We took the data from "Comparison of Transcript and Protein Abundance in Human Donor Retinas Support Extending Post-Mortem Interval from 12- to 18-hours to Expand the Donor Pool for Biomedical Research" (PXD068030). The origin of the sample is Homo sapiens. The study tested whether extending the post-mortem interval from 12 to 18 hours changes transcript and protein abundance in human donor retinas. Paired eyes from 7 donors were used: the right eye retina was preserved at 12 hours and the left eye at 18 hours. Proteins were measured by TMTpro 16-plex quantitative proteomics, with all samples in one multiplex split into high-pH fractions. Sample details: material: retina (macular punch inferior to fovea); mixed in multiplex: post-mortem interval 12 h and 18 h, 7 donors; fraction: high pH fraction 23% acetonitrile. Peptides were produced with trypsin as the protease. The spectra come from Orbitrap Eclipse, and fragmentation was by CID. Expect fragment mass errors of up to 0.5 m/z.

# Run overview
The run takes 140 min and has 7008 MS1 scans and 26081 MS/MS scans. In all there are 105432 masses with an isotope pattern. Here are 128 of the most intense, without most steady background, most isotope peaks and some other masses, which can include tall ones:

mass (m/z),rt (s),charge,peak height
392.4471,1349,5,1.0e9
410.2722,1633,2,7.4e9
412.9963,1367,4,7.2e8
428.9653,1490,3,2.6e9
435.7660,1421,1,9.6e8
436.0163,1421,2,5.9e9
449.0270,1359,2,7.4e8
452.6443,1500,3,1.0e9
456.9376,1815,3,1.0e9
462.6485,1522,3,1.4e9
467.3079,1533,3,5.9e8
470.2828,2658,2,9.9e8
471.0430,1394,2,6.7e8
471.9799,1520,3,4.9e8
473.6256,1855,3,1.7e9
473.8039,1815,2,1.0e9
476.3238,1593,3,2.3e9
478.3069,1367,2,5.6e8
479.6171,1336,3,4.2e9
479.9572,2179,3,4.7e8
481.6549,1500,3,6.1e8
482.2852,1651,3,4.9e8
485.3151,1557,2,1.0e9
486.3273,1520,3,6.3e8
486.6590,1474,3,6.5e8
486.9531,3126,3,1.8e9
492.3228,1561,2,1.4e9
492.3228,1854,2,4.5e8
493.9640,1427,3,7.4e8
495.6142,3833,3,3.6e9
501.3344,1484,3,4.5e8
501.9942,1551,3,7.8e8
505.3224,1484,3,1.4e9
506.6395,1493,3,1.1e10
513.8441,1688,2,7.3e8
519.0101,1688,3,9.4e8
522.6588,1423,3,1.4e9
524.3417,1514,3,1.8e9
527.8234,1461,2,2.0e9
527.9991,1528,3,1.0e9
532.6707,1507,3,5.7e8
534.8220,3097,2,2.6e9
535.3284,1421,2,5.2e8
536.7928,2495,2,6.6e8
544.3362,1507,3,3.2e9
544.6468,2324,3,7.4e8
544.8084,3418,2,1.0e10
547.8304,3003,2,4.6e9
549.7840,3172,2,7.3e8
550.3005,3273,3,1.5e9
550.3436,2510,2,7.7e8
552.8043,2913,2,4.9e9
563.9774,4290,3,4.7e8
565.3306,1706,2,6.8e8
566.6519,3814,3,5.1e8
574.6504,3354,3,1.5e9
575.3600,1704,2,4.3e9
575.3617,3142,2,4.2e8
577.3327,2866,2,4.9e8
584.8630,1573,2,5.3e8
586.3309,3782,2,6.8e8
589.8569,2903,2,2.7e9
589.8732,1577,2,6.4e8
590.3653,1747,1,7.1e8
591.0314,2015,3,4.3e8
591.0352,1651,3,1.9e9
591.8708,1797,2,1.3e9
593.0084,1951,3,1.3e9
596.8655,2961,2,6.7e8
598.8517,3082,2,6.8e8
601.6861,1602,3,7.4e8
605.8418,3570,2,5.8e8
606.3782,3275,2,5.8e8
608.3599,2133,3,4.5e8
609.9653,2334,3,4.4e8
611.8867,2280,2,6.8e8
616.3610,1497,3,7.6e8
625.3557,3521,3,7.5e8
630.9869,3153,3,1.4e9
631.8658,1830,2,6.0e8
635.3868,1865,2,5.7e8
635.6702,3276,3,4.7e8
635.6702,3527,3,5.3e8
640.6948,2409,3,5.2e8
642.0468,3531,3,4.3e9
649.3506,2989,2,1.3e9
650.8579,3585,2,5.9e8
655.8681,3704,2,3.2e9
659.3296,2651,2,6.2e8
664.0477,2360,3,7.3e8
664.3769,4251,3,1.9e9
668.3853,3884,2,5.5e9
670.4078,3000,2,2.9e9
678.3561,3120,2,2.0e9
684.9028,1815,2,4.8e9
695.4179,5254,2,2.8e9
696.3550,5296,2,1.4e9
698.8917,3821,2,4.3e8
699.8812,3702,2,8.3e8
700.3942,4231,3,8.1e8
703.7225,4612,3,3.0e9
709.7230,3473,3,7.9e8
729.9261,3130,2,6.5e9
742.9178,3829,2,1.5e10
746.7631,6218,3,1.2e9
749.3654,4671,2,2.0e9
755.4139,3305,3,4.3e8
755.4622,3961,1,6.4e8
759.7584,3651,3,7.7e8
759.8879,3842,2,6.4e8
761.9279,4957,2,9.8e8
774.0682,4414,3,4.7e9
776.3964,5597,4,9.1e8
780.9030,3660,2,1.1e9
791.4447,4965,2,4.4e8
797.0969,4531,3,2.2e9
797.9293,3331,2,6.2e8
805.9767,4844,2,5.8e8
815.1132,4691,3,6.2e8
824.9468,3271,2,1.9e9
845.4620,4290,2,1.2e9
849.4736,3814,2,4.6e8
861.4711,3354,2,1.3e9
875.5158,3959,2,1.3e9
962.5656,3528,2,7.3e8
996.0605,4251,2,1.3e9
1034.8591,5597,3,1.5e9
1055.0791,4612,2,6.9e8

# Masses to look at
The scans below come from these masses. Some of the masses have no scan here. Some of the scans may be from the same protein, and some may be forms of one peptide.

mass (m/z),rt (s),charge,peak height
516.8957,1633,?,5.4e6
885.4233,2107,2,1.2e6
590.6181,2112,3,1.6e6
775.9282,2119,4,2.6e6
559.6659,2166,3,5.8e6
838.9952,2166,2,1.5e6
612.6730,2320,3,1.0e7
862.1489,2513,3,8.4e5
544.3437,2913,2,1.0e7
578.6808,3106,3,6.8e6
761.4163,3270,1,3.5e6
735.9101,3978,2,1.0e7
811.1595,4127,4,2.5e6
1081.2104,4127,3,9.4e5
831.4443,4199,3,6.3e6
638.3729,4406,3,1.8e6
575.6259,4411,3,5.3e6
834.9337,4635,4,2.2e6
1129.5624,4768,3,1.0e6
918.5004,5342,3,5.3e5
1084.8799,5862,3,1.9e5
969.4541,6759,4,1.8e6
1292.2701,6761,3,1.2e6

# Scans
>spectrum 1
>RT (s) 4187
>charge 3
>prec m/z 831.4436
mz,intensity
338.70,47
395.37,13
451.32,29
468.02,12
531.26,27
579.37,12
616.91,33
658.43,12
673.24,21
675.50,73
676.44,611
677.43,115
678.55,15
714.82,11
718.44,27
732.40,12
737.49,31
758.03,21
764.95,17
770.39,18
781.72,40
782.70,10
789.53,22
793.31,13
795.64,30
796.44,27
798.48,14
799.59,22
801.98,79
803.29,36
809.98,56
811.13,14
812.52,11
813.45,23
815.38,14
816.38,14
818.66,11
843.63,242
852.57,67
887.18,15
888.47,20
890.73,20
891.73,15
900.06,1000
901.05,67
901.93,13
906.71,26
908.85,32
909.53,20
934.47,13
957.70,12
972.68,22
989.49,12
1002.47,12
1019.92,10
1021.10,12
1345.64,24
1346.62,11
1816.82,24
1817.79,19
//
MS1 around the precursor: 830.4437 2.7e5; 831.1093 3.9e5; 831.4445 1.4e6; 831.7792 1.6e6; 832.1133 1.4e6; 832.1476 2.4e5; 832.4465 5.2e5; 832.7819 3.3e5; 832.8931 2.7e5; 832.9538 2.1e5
Proposed sequence: (tmtpro)-YQEYTNELQETLPQK(tmtpro) [confident]
From: Serine/threonine-protein kinase TBK1 (TBK1, Q9UHD2)
Assignments: 338.70 [y3^2], 451.32 [y1], 616.91 [b7^2], 673.24 [b8^2], 676.44 [y3], 677.43 [y3 isotope], 737.49 [b9^2], 789.53 [y4], 801.98 [b10^2], 803.29 [y11^2], 843.63 [b11-H2O^2], 852.57 [b11^2], 888.47 [b4], 900.06 [b12-H2O^2], 908.85 [b12^2], 989.49 [b5], 1345.64 [b8], 1346.62 [b8 isotope], 1816.82 [b12], 1817.79 [b12 isotope]

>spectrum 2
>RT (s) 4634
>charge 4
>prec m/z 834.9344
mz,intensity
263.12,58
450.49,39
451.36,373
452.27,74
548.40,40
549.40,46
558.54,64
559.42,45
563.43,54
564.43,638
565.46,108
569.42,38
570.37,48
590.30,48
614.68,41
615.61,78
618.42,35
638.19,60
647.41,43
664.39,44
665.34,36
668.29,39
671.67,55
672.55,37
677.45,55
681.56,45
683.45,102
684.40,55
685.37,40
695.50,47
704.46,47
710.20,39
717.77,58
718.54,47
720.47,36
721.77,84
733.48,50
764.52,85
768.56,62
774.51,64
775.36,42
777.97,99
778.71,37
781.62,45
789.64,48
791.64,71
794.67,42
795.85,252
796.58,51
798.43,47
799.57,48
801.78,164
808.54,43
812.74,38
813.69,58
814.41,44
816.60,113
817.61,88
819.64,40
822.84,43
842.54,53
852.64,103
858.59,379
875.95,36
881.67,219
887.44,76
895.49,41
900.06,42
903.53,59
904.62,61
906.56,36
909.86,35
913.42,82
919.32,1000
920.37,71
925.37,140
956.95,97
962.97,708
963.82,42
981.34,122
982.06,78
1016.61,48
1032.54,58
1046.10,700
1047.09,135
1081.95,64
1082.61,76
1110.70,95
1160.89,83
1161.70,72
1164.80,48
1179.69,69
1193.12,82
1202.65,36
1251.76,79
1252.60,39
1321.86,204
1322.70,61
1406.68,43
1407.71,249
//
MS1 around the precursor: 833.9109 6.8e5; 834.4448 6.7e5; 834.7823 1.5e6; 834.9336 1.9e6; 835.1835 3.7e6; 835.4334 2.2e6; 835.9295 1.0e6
Proposed sequence: (tmtpro)-AAYDREESTNLEDYEPNTVASLLK(tmtpro) [confident]
From: RalA-binding protein 1 (RALBP1, Q15311)
Assignments: 451.36 [y1], 452.27 [y1 isotope], 564.43 [y2], 565.46 [y2 isotope], 677.45 [y3], 721.77 [b10^2], 764.52 [y4], 777.97 [b11^2], 842.54 [b12^2], 881.67 [b5], 900.06 [b13^2], 981.34 [b14^2], 1046.10 [b15^2], 1193.12 [b18-H2O^2], 1251.76 [b19^2], 1321.86 [b21-H2O^2]

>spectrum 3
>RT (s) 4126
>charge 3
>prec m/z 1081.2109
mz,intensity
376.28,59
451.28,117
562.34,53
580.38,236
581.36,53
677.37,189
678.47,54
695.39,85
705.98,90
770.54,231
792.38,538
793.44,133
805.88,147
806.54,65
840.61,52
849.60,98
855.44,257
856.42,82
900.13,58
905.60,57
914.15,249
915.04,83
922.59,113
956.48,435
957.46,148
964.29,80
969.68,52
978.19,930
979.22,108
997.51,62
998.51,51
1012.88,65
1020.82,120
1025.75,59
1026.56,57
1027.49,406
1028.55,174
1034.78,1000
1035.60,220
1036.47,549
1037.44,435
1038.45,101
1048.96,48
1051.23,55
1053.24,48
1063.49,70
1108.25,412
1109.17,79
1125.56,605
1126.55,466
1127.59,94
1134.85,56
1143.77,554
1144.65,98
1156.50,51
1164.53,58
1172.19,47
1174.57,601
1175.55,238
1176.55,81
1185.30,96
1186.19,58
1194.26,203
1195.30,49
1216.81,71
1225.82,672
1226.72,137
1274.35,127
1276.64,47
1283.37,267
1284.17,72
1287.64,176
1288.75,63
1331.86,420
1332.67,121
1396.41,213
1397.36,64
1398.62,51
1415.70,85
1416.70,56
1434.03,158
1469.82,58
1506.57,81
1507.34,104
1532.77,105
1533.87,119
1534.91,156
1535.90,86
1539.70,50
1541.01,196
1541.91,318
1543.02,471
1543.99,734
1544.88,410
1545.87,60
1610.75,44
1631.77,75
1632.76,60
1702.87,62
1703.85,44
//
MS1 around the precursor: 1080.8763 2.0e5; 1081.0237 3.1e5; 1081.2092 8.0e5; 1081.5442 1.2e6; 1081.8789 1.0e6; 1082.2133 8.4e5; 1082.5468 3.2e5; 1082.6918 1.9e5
Proposed sequence: (tmtpro)-AWDDGK(tmtpro)EEASEQIFATC(cam)DEK(tmtpro) [confident]
From: Sterile alpha motif domain-containing protein 7 (SAMD7, Q7Z3H4)
Assignments: 376.28 [b1], 451.28 [y1], 580.38 [y2], 581.36 [y2 isotope], 677.37 [b3], 695.39 [y3], 705.98 [b7^2], 770.54 [b8^2], 792.38 [b4], 793.44 [b4 isotope], 805.88 [b9^2], 840.61 [b10-H2O^2], 849.60 [b10^2], 855.44 [y4], 856.42 [y4 isotope], 914.15 [b11^2], 956.48 [y5], 957.46 [y5 isotope], 978.19 [b12^2], 1027.49 [y6], 1028.55 [y6 isotope], 1034.78 [b13^2], 1108.25 [b14^2], 1143.77 [b15^2], 1156.50 [y7-H2O], 1174.57 [y7], 1175.55 [y7 isotope], 1185.30 [b16-H2O^2], 1194.26 [b16^2], 1216.81 [y16-H2O^2], 1225.82 [y16^2], 1274.35 [b17^2 or y17-H2O^2], 1283.37 [y17^2], 1287.64 [y8], 1288.75 [y8 isotope], 1331.86 [b18^2], 1396.41 [b19^2], 1398.62 [y9-NH3], 1415.70 [y9], 1416.70 [y9 isotope], 1434.03 [y19^2], 1539.70 [b8], 1610.75 [b9], 1631.77 [y11], 1632.76 [y11 isotope], 1702.87 [y12], 1703.85 [y12 isotope]

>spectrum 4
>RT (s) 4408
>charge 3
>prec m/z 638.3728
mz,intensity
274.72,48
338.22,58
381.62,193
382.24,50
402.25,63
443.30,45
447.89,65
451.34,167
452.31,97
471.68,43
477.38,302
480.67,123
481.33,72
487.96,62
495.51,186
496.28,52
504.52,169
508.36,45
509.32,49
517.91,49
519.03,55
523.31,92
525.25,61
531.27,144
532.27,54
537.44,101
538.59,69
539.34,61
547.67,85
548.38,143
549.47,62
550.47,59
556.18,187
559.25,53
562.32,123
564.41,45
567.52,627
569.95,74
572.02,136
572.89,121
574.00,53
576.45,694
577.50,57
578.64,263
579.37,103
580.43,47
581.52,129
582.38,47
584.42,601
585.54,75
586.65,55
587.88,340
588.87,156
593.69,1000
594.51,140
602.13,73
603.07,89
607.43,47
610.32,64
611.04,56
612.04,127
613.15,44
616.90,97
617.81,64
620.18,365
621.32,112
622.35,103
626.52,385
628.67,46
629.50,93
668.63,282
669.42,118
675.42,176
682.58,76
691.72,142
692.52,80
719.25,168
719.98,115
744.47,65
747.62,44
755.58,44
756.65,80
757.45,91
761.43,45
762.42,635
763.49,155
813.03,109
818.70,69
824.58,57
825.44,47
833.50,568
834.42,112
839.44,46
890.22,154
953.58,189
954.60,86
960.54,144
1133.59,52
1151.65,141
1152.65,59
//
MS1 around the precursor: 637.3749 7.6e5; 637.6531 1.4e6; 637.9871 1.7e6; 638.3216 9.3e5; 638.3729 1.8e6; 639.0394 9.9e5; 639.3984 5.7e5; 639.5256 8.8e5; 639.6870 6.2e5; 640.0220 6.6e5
Proposed sequence: (tmtpro)-EQLSPTPVLLEINR [confident]
From: Astrotactin-2 (ASTN2, O75129)
Assignments: 402.25 [y3], 477.38 [y8^2], 531.27 [y4], 532.27 [y4 isotope], 562.32 [b2], 567.52 [y10-H2O^2], 576.45 [y10^2], 620.18 [y11^2], 626.52 [b9-H2O^2], 675.42 [b3], 744.47 [b4-H2O], 757.45 [y6], 762.42 [b4], 763.49 [b4 isotope], 813.03 [b12^2], 953.58 [y8], 954.60 [y8 isotope], 960.54 [b6], 1151.65 [y10], 1152.65 [y10 isotope]

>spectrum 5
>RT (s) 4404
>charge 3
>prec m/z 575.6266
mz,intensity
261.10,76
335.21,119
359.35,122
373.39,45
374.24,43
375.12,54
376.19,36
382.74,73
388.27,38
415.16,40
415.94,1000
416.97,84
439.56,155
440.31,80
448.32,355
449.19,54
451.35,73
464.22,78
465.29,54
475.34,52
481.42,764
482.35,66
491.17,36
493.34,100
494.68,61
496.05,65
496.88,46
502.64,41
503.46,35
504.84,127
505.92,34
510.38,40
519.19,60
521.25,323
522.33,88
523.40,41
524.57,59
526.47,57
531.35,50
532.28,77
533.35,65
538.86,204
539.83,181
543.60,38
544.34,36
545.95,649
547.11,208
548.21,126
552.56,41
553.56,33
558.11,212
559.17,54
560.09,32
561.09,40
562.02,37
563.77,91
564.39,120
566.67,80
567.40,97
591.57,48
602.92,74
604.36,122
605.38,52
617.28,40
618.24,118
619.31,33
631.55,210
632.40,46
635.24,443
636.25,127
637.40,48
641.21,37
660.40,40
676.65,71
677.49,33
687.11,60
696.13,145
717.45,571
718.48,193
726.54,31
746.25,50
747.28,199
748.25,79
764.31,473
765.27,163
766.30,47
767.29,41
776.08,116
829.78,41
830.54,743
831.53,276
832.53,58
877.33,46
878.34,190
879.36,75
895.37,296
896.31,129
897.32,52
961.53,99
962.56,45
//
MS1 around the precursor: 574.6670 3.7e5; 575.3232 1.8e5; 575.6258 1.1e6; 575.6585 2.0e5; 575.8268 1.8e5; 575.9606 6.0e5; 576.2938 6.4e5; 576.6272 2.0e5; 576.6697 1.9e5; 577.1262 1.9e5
Proposed sequence: (tmtpro)-ALDLLMENGEC(cam)R [confident]
From: Succinate dehydrogenase [ubiquinone] flavoprotein subunit, mitochondrial (SDHA, P31040)
Assignments: 335.21 [y2], 415.94 [b5^2], 448.32 [y7^2], 464.22 [y3], 481.42 [b6^2], 504.84 [y8^2], 521.25 [y4], 522.33 [y4 isotope], 545.95 [b7^2], 604.36 [b3], 605.38 [b3 isotope], 617.28 [y5-H2O], 618.24 [y5-NH3], 619.31 [y5-NH3 isotope], 631.55 [b9^2], 635.24 [y5], 636.25 [y5 isotope], 696.13 [b10^2], 717.45 [b4], 718.48 [b4 isotope], 747.28 [y6-NH3], 748.25 [y6-NH3 isotope], 764.31 [y6], 765.27 [y6 isotope], 776.08 [b11^2], 830.54 [b5], 831.53 [b5 isotope], 878.34 [y7-NH3], 879.36 [y7-NH3 isotope], 895.37 [y7], 896.31 [y7 isotope], 961.53 [b6], 962.56 [b6 isotope]

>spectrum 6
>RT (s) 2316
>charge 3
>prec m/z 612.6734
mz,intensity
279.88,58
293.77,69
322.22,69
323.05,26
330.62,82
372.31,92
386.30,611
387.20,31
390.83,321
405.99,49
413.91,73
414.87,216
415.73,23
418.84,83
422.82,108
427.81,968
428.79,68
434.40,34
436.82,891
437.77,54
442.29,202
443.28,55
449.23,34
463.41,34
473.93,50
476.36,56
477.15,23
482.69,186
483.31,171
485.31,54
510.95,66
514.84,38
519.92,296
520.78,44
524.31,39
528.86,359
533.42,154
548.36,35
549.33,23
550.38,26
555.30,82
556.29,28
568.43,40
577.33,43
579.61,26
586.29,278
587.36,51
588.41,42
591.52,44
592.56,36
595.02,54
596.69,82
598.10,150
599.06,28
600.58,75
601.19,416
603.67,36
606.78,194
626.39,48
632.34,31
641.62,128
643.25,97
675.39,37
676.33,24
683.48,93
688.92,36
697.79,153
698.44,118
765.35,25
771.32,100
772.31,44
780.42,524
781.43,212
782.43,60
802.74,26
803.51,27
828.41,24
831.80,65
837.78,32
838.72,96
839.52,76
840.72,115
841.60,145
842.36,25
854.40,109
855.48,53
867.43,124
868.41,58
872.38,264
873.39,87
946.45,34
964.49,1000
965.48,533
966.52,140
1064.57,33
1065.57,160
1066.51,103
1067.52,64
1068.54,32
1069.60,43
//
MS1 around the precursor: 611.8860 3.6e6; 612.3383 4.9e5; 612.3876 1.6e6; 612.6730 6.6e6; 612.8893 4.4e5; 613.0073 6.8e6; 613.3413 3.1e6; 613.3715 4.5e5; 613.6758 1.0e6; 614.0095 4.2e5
Proposed sequence: (tmtpro)-GSHGQTPSPGALPLGR [confident]
From: Synapsin-1 (SYN1, P17600)
Assignments: 386.30 [b5^2], 390.83 [y8^2], 436.82 [b6^2], 442.29 [y4], 443.28 [y4 isotope], 449.23 [b2], 482.69 [y10^2], 519.92 [b8-H2O^2], 528.86 [b8^2], 533.42 [y11^2], 555.30 [y5], 556.29 [y5 isotope], 586.29 [b3], 587.36 [b3 isotope], 606.78 [precursor-H2O^3], 626.39 [y6], 641.62 [b11^2], 643.25 [b4], 683.48 [y7], 697.79 [b12^2], 771.32 [b5], 772.31 [b5 isotope], 780.42 [y8], 781.43 [y8 isotope], 854.40 [b6-H2O], 867.43 [y9], 868.41 [y9 isotope], 872.38 [b6], 873.39 [b6 isotope], 964.49 [y10], 965.48 [y10 isotope], 1065.57 [y11], 1066.51 [y11 isotope]

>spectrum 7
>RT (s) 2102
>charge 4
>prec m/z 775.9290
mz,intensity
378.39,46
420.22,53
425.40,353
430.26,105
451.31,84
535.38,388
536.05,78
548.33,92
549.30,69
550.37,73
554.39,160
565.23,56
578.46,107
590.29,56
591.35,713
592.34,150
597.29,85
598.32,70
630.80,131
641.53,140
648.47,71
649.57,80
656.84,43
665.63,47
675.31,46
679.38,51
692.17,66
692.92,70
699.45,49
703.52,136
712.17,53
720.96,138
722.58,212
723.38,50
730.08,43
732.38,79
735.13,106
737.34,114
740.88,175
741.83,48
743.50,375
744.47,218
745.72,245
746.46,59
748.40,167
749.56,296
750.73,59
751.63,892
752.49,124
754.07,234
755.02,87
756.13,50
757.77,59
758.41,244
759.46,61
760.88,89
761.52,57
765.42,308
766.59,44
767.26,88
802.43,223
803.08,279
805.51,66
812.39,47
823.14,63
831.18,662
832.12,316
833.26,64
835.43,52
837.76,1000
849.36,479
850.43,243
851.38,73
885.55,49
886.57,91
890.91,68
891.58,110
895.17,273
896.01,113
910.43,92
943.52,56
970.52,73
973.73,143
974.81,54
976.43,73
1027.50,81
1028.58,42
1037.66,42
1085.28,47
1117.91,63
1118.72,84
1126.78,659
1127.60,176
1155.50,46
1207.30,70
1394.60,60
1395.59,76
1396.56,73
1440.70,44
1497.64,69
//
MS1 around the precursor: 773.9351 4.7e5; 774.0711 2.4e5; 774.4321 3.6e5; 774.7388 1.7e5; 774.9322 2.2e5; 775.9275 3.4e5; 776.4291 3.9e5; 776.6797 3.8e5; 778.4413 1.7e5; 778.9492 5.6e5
Proposed sequence: (tmtpro)-ASGAPPGGQQR(cit)QGPPQK(tmtpro)PPGPAGPTR [fairly confident]
From: Synapsin-1 (SYN1, P17600)
Assignments: 425.40 [y9^2], 430.26 [y4], 535.38 [y13^3], 554.39 [y14^3], 578.46 [b10^2], 591.35 [b4], 592.34 [b4 isotope], 597.29 [y15^3], 641.53 [y10^2], 720.96 [b12^2], 740.88 [b13-NH3^2 or b13-H2O^2], 749.56 [b13^2], 751.63 [b17^3], 754.07 [y12^2 or y19^3], 802.43 [y13^2], 831.18 [y14^2], 837.76 [y22^3 or b15-H2O^2], 849.36 [y9], 850.43 [y9 isotope], 895.17 [y15^2], 910.43 [b16^2 or b23^3], 973.73 [y16^2], 1027.50 [b9], 1028.58 [b9 isotope], 1037.66 [y17^2], 1126.78 [b17^2], 1155.50 [b10], 1207.30 [y21^2], 1440.70 [b12], 1497.64 [b13]

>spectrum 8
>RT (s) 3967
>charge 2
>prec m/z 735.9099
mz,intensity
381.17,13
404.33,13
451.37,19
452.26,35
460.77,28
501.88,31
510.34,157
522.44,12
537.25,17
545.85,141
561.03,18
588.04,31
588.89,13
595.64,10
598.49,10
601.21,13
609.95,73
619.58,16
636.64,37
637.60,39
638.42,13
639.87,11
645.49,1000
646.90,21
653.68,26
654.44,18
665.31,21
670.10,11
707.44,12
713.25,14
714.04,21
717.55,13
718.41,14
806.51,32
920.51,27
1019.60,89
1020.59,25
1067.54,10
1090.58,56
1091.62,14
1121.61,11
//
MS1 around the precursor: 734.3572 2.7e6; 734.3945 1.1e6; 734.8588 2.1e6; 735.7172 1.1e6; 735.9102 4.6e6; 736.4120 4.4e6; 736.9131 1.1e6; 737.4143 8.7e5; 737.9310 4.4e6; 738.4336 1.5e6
Proposed sequence: (tmtpro)-VSTTLNVAQAY [fairly confident]
From: Unconventional myosin-Ib (MYO1B, O43795)
Assignments: 381.17 [y3], 452.26 [y4], 806.51 [b5], 920.51 [b6], 1019.60 [b7], 1020.59 [b7 isotope], 1090.58 [b8], 1091.62 [b8 isotope]

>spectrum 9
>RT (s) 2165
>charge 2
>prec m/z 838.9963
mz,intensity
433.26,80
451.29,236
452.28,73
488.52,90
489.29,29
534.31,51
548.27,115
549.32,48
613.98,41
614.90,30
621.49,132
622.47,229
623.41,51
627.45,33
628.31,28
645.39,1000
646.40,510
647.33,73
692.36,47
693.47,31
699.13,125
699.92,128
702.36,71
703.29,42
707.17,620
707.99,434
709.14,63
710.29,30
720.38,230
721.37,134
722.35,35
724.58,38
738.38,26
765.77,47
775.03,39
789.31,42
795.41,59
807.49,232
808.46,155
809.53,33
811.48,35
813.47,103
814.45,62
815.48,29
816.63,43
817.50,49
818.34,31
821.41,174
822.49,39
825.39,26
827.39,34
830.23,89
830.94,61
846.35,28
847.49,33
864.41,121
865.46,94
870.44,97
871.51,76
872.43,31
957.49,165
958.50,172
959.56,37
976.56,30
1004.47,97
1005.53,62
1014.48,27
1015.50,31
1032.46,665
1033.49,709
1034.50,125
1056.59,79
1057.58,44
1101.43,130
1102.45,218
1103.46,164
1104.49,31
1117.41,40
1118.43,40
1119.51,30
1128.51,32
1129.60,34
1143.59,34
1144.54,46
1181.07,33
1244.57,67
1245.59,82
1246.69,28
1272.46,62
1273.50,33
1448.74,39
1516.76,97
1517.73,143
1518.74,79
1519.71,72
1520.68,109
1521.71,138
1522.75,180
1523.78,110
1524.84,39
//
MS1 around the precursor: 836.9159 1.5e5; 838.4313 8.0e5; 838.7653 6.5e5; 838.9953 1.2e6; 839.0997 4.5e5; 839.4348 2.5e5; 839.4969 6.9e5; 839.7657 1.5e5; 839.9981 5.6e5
Proposed sequence: (tmtpro)-QTSVSGPAPPK(tmtpro) [confident]
From: Synapsin-1 (SYN1, P17600)
Assignments: 451.29 [y1], 452.28 [y1 isotope], 534.31 [b2], 548.27 [y2], 549.32 [y2 isotope], 621.49 [b3], 627.45 [y3-H2O], 645.39 [y3], 646.40 [y3 isotope], 692.36 [a4], 702.36 [b4-H2O], 720.38 [b4], 721.37 [b4 isotope], 807.49 [b5], 808.46 [b5 isotope], 813.47 [y5], 814.45 [y5 isotope], 830.23 [precursor-H2O^2], 846.35 [b6-H2O], 847.49 [b6-NH3], 864.41 [b6], 870.44 [y6], 957.49 [y7], 1014.48 [b8-H2O], 1015.50 [b8-NH3], 1032.46 [b8], 1056.59 [y8], 1057.58 [y8 isotope], 1129.60 [b9], 1143.59 [y9]

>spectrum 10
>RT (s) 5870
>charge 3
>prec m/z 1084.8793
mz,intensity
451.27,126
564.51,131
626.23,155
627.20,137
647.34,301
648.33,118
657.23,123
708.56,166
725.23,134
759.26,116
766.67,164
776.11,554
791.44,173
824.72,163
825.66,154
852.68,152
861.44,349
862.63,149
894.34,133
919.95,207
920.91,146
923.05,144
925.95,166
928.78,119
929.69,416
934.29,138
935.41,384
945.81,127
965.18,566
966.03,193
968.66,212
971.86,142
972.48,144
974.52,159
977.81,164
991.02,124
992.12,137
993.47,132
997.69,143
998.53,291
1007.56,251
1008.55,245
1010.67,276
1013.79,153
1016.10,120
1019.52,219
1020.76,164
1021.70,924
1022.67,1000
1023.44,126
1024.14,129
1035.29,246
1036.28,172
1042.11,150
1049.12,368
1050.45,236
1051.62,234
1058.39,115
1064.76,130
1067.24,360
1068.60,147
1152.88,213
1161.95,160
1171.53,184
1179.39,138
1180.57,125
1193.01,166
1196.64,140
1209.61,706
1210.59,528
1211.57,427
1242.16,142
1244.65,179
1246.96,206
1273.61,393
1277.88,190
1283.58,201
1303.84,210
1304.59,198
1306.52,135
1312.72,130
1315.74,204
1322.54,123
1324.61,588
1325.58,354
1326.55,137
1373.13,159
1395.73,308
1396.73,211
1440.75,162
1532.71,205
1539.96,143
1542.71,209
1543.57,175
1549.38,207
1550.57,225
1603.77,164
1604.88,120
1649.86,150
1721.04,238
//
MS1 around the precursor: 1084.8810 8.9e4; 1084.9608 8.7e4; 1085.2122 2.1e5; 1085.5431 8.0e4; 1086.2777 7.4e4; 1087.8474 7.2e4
Proposed sequence: (tmtpro)-VEQAEFSDLNLVAHAN(deam)GGFSVDMEVLR [confident]
From: Synapsin-1 (SYN1, P17600)
Assignments: 647.34 [y5], 648.33 [y5 isotope], 776.11 [b11^2], 861.44 [y7 or b5], 929.69 [b14^2], 965.18 [b15^2], 1022.67 [b16^2], 1196.64 [b20^2 or y22^2], 1209.61 [y11], 1303.84 [b22^2], 1324.61 [y12], 1325.58 [y12 isotope], 1395.73 [y13], 1396.73 [y13 isotope], 1532.71 [y14], 1539.96 [b26^2], 1603.77 [y15], 1604.88 [y15 isotope], 1649.86 [b12]

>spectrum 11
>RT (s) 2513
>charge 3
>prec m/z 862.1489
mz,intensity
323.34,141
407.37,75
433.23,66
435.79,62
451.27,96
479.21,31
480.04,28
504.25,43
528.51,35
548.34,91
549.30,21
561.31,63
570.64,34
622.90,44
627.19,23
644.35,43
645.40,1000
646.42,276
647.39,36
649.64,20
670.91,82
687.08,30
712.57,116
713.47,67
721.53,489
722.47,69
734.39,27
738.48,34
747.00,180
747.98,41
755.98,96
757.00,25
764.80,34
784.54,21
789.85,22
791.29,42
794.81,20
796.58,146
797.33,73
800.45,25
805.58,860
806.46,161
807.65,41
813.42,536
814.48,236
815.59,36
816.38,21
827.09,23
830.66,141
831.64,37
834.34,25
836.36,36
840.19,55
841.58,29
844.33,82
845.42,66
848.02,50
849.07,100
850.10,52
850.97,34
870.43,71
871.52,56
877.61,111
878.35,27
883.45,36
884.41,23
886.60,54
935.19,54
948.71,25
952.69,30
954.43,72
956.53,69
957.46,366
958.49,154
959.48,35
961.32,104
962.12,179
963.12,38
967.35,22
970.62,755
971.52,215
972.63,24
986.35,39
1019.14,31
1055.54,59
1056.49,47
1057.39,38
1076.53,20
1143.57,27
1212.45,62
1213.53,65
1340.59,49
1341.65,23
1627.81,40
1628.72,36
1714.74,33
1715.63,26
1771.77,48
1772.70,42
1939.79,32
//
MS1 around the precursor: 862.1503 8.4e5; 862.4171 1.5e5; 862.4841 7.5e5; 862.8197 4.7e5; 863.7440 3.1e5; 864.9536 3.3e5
Against scan 9, the neutral mass is about 907.45 Da heavier. Recurring here: that scan's y1, y2, y3, y5, y6, y7 and y9. Shifted by that mass: that scan's b4 to 1627.81 (b13 here).
Proposed sequence: (tmtpro)-QAGPPQATR(cit)QTSVSGPAPPK(tmtpro) [fairly confident]
From: Synapsin-1 (SYN1, P17600)
Assignments: 323.34 [y3^2], 407.37 [y5^2], 435.79 [y6^2], 451.27 [y1], 479.21 [y7^2], 504.25 [b2], 548.34 [y2], 549.30 [y2 isotope], 561.31 [b3], 622.90 [y10^2], 645.40 [y3], 646.42 [y3 isotope], 670.91 [b10^2], 687.08 [y11^2], 721.53 [b11^2], 755.98 [b12-H2O^2], 805.58 [b13-H2O^2], 813.42 [y5], 849.07 [b14-H2O^2], 870.43 [y6], 877.61 [b15-H2O^2], 883.45 [b6], 884.41 [b6 isotope], 886.60 [b15^2], 935.19 [b16^2], 954.43 [b7], 957.46 [y7], 958.49 [y7 isotope], 970.62 [b17^2], 1019.14 [b18^2], 1055.54 [b8], 1143.57 [y9], 1340.59 [b10], 1341.65 [b10 isotope], 1627.81 [b13], 1628.72 [b13 isotope]

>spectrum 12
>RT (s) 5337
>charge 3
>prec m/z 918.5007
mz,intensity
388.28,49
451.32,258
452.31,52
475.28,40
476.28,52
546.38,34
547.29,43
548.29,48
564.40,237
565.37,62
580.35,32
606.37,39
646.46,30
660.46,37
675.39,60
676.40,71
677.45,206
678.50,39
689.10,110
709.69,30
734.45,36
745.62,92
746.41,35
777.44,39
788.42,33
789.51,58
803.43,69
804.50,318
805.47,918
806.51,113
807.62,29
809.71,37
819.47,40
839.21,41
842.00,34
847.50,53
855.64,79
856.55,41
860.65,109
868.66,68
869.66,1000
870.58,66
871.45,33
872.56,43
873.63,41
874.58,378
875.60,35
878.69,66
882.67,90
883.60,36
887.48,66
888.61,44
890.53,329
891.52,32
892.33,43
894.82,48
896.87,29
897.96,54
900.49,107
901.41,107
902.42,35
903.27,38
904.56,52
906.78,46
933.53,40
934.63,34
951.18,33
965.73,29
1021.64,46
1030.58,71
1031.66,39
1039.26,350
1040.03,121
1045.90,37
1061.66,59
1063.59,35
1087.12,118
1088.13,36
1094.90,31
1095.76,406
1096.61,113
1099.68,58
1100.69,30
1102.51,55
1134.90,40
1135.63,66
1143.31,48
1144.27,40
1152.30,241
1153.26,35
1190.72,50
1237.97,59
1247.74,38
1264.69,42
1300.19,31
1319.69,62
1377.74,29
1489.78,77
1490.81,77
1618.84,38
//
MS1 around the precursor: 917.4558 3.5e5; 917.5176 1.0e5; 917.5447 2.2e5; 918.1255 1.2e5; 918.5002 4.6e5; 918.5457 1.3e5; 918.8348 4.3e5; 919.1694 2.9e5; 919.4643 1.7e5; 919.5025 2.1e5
Proposed sequence: (tmtpro)-ILDTWQEEGIENSQEILK(tmtpro) [fairly confident]
From: Ninein (NIN, Q8N4C6)
Assignments: 451.32 [y1], 452.31 [y1 isotope], 546.38 [y2-H2O], 564.40 [y2], 565.37 [y2 isotope], 646.46 [b3], 677.45 [y3], 678.50 [y3 isotope], 689.10 [b9^2], 745.62 [b10^2], 789.51 [y4-NH3], 806.51 [y4], 807.62 [y4 isotope], 933.53 [b5], 1021.64 [y6], 1039.26 [b15^2], 1061.66 [b6], 1095.76 [b16^2], 1135.63 [y7], 1152.30 [b17^2], 1190.72 [b7], 1264.69 [y8], 1319.69 [b8], 1377.74 [y9], 1489.78 [b10], 1490.81 [b10 isotope], 1618.84 [b11]

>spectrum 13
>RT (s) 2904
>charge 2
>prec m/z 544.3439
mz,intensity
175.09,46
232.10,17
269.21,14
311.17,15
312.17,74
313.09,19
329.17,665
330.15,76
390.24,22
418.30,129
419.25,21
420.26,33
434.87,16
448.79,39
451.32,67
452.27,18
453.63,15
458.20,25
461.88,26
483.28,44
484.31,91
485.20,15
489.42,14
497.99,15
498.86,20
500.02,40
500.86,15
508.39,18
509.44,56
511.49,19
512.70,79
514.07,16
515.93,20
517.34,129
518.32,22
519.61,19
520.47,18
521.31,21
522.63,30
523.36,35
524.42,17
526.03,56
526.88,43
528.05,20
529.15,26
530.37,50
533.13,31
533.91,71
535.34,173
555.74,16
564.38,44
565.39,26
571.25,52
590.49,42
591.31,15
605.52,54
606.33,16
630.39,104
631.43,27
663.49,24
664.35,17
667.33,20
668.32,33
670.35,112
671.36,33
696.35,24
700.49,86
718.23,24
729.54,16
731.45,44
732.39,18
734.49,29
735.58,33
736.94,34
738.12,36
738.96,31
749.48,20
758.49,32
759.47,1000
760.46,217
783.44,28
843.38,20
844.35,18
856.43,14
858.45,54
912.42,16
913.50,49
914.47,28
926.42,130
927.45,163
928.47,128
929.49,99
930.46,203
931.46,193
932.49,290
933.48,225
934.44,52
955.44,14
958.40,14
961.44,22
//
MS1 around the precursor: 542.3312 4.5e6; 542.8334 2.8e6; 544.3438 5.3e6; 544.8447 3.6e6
Proposed sequence: (tmtpro)-LVLEPGR [confident]
From: Serine/threonine-protein kinase TBK1 (TBK1, Q9UHD2)
Assignments: 175.09 [y1], 312.17 [y3-NH3], 329.17 [y3], 390.24 [a1], 418.30 [b1], 419.25 [b1 isotope], 458.20 [y4], 517.34 [b2], 518.32 [b2 isotope], 535.34 [precursor-H2O^2], 571.25 [y5], 630.39 [b3], 631.43 [b3 isotope], 670.35 [y6], 671.36 [y6 isotope], 731.45 [a4], 759.47 [b4], 760.46 [b4 isotope], 913.50 [b6], 914.47 [b6 isotope]

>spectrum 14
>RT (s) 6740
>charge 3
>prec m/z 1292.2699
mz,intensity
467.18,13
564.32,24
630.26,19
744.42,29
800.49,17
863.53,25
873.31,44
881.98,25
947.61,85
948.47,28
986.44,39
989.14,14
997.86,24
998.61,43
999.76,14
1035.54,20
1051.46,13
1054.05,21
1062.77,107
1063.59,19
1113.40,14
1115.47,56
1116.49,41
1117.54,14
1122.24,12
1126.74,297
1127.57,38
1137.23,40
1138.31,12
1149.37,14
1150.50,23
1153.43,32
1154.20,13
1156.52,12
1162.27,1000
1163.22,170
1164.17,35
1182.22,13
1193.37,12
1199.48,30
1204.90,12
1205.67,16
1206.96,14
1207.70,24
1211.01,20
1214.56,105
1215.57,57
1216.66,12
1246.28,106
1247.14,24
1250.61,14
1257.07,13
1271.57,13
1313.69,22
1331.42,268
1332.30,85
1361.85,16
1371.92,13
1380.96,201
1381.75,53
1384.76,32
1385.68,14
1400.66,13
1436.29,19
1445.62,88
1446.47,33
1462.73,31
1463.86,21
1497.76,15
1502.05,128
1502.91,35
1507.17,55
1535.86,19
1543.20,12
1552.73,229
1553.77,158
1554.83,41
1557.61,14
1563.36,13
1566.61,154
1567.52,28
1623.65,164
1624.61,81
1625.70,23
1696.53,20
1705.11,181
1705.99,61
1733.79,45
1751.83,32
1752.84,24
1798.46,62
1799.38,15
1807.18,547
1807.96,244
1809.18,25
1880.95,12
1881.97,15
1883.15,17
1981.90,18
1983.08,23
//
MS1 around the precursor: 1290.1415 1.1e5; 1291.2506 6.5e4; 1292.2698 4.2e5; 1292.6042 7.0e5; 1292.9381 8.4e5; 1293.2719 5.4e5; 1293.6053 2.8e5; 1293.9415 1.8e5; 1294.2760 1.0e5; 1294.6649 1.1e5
Proposed sequence: (tmtpro)-GSDWLGDQDAIHYMTEQAPAAVVELENYGM(ox)PF [fairly confident]; (tmtpro)-GSDWLGDQDAIHYMTEQAPAAVVELENYGMP(ox)F [doubtful]
The doubt is over which residue is modified.
From: Succinate dehydrogenase [ubiquinone] flavoprotein subunit, mitochondrial (SDHA, P31040)
Assignments, assuming the first: 564.32 [b3], 744.42 [y6], 863.53 [b5], 873.31 [y7], 881.98 [b13^2], 947.61 [b14^2], 986.44 [y8], 1062.77 [b16^2], 1115.47 [y9], 1116.49 [y9 isotope], 1126.74 [b17^2], 1162.27 [b18^2], 1214.56 [y10], 1215.57 [y10 isotope], 1246.28 [b20^2], 1313.69 [y11], 1331.42 [b22^2], 1380.96 [b23^2], 1384.76 [y12], 1385.68 [y12 isotope], 1445.62 [b24^2 or b11-NH3], 1462.73 [b11], 1463.86 [b11 isotope], 1502.05 [b25^2], 1507.17 [y27^2], 1552.73 [y14], 1553.77 [y14 isotope], 1566.61 [b26^2], 1623.65 [y15 or b27^2], 1705.11 [b28^2 or y30-H2O^2], 1751.83 [y16], 1752.84 [y16 isotope], 1807.18 [b30^2], 1981.90 [y18], 1983.08 [y18 isotope]

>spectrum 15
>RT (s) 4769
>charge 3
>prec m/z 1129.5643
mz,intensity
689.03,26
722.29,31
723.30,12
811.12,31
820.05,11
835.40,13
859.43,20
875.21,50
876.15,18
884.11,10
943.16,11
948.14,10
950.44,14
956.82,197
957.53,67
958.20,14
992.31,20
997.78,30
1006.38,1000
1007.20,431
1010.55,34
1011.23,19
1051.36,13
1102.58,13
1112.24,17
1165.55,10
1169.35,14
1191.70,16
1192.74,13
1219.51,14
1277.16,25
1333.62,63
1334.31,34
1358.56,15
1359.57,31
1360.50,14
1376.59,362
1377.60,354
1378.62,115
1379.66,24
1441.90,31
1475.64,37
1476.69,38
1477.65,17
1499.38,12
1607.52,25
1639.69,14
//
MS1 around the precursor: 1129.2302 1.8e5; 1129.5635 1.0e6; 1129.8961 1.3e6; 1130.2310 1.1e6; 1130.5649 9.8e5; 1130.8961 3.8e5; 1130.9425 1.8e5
Proposed sequence: (tmtpro)-HPVIDVLLGEQDQYVPNNTDLSEDSER [fairly confident]
From: DNA mismatch repair protein Msh3 (MSH3, P20585)
Assignments: 689.03 [y12^2], 722.29 [y6], 723.30 [y6 isotope], 956.82 [b14^2], 1006.38 [b15^2], 1333.62 [b21^2], 1359.57 [y12-NH3], 1360.50 [y12-NH3 isotope], 1376.59 [y12], 1377.60 [y12 isotope], 1475.64 [y13], 1476.69 [y13 isotope]

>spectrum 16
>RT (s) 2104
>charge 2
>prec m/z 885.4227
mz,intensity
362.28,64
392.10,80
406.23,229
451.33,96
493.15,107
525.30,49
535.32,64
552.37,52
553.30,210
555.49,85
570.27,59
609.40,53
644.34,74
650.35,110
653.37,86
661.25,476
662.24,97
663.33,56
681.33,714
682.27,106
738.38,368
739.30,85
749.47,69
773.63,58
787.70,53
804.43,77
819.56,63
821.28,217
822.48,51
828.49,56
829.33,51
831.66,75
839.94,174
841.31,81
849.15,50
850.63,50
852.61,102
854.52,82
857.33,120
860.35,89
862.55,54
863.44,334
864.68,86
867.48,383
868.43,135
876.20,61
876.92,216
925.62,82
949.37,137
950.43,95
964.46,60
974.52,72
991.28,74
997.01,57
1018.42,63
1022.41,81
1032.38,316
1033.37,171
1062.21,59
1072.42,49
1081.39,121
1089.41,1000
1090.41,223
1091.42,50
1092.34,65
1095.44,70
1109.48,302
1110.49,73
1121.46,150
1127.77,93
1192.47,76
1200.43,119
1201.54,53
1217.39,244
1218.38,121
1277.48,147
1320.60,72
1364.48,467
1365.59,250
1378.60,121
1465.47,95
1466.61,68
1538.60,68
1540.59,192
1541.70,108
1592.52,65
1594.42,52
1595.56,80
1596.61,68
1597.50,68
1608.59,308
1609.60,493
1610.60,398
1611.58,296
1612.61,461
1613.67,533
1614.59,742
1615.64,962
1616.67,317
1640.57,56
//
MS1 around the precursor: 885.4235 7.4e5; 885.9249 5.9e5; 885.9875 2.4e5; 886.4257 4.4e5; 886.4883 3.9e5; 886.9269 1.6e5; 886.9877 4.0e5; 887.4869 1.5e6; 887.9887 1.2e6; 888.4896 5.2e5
Proposed sequence: (tmtpro)-TFQGPNC(cam)PATC(cam)GR [confident]
From: Angio-associated migratory cell protein (AAMP, Q13685)
Assignments: 392.10 [y3], 406.23 [b1], 493.15 [y4], 525.30 [a2], 535.32 [b2-H2O], 553.30 [b2], 609.40 [y11^2], 653.37 [a3], 661.25 [y6], 662.24 [y6 isotope], 681.33 [b3], 682.27 [b3 isotope], 738.38 [b4], 739.30 [b4 isotope], 821.28 [y7], 949.37 [b6], 950.43 [b6 isotope], 1032.38 [y9], 1033.37 [y9 isotope], 1072.42 [y10-NH3], 1089.41 [y10], 1090.41 [y10 isotope], 1109.48 [b7], 1110.49 [b7 isotope], 1200.43 [y11-NH3], 1201.54 [y11-NH3 isotope], 1217.39 [y11], 1218.38 [y11 isotope], 1277.48 [b9], 1364.48 [y12], 1365.59 [y12 isotope], 1378.60 [b10], 1538.60 [b11], 1595.56 [b12], 1596.61 [b12 isotope]

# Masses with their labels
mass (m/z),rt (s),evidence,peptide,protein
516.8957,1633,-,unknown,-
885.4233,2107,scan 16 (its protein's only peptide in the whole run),(tmtpro)-TFQGPNC(cam)PATC(cam)GR,AAMP (rests on one peptide)
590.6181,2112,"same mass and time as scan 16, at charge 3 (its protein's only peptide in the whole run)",(tmtpro)-TFQGPNC(cam)PATC(cam)GR,AAMP (rests on one peptide)
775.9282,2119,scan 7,(tmtpro)-ASGAPPGGQQR(cit)QGPPQK(tmtpro)PPGPAGPTR,SYN1
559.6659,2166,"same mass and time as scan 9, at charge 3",(tmtpro)-QTSVSGPAPPK(tmtpro),SYN1
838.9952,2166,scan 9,(tmtpro)-QTSVSGPAPPK(tmtpro),SYN1
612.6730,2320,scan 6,(tmtpro)-GSHGQTPSPGALPLGR,SYN1
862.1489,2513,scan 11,(tmtpro)-QAGPPQATR(cit)QTSVSGPAPPK(tmtpro),SYN1
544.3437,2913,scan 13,(tmtpro)-LVLEPGR,TBK1
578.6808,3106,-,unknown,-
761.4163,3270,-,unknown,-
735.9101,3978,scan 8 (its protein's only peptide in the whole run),(tmtpro)-VSTTLNVAQAY,MYO1B (rests on one peptide)
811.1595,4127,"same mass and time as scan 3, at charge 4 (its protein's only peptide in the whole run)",(tmtpro)-AWDDGK(tmtpro)EEASEQIFATC(cam)DEK(tmtpro),SAMD7 (rests on one peptide)
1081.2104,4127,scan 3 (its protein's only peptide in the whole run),(tmtpro)-AWDDGK(tmtpro)EEASEQIFATC(cam)DEK(tmtpro),SAMD7 (rests on one peptide)
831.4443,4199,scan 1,(tmtpro)-YQEYTNELQETLPQK(tmtpro),TBK1
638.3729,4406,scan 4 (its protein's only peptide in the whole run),(tmtpro)-EQLSPTPVLLEINR,ASTN2 (rests on one peptide)
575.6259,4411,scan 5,(tmtpro)-ALDLLMENGEC(cam)R,SDHA
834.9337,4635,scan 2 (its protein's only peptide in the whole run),(tmtpro)-AAYDREESTNLEDYEPNTVASLLK(tmtpro),RALBP1 (rests on one peptide)
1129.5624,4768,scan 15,(tmtpro)-HPVIDVLLGEQDQYVPNNTDLSEDSER,MSH3
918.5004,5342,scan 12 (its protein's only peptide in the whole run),(tmtpro)-ILDTWQEEGIENSQEILK(tmtpro),NIN (rests on one peptide)
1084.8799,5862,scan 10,(tmtpro)-VEQAEFSDLNLVAHAN(deam)GGFSVDMEVLR,SYN1
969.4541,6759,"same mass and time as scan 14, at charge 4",(tmtpro)-GSDWLGDQDAIHYMTEQAPAAVVELENYGM(ox)PF (site uncertain),SDHA
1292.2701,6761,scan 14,(tmtpro)-GSDWLGDQDAIHYMTEQAPAAVVELENYGM(ox)PF (site uncertain),SDHA

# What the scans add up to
- Scans 1 and 13: 2 peptides of Serine/threonine-protein kinase TBK1 (TBK1, Q9UHD2). These scans cover residues 359-365 and 647-661 of its 729 residues.
- Scans 5 and 14: 2 peptides of Succinate dehydrogenase [ubiquinone] flavoprotein subunit, mitochondrial (SDHA, P31040). These scans cover residues 129-160 and 221-232 of its 664 residues.
- Scans 6, 7, 9, 10 and 11: 5 peptides of Synapsin-1 (SYN1, P17600). These scans cover residues 143-169, 431-446 and 557-602 of its 705 residues.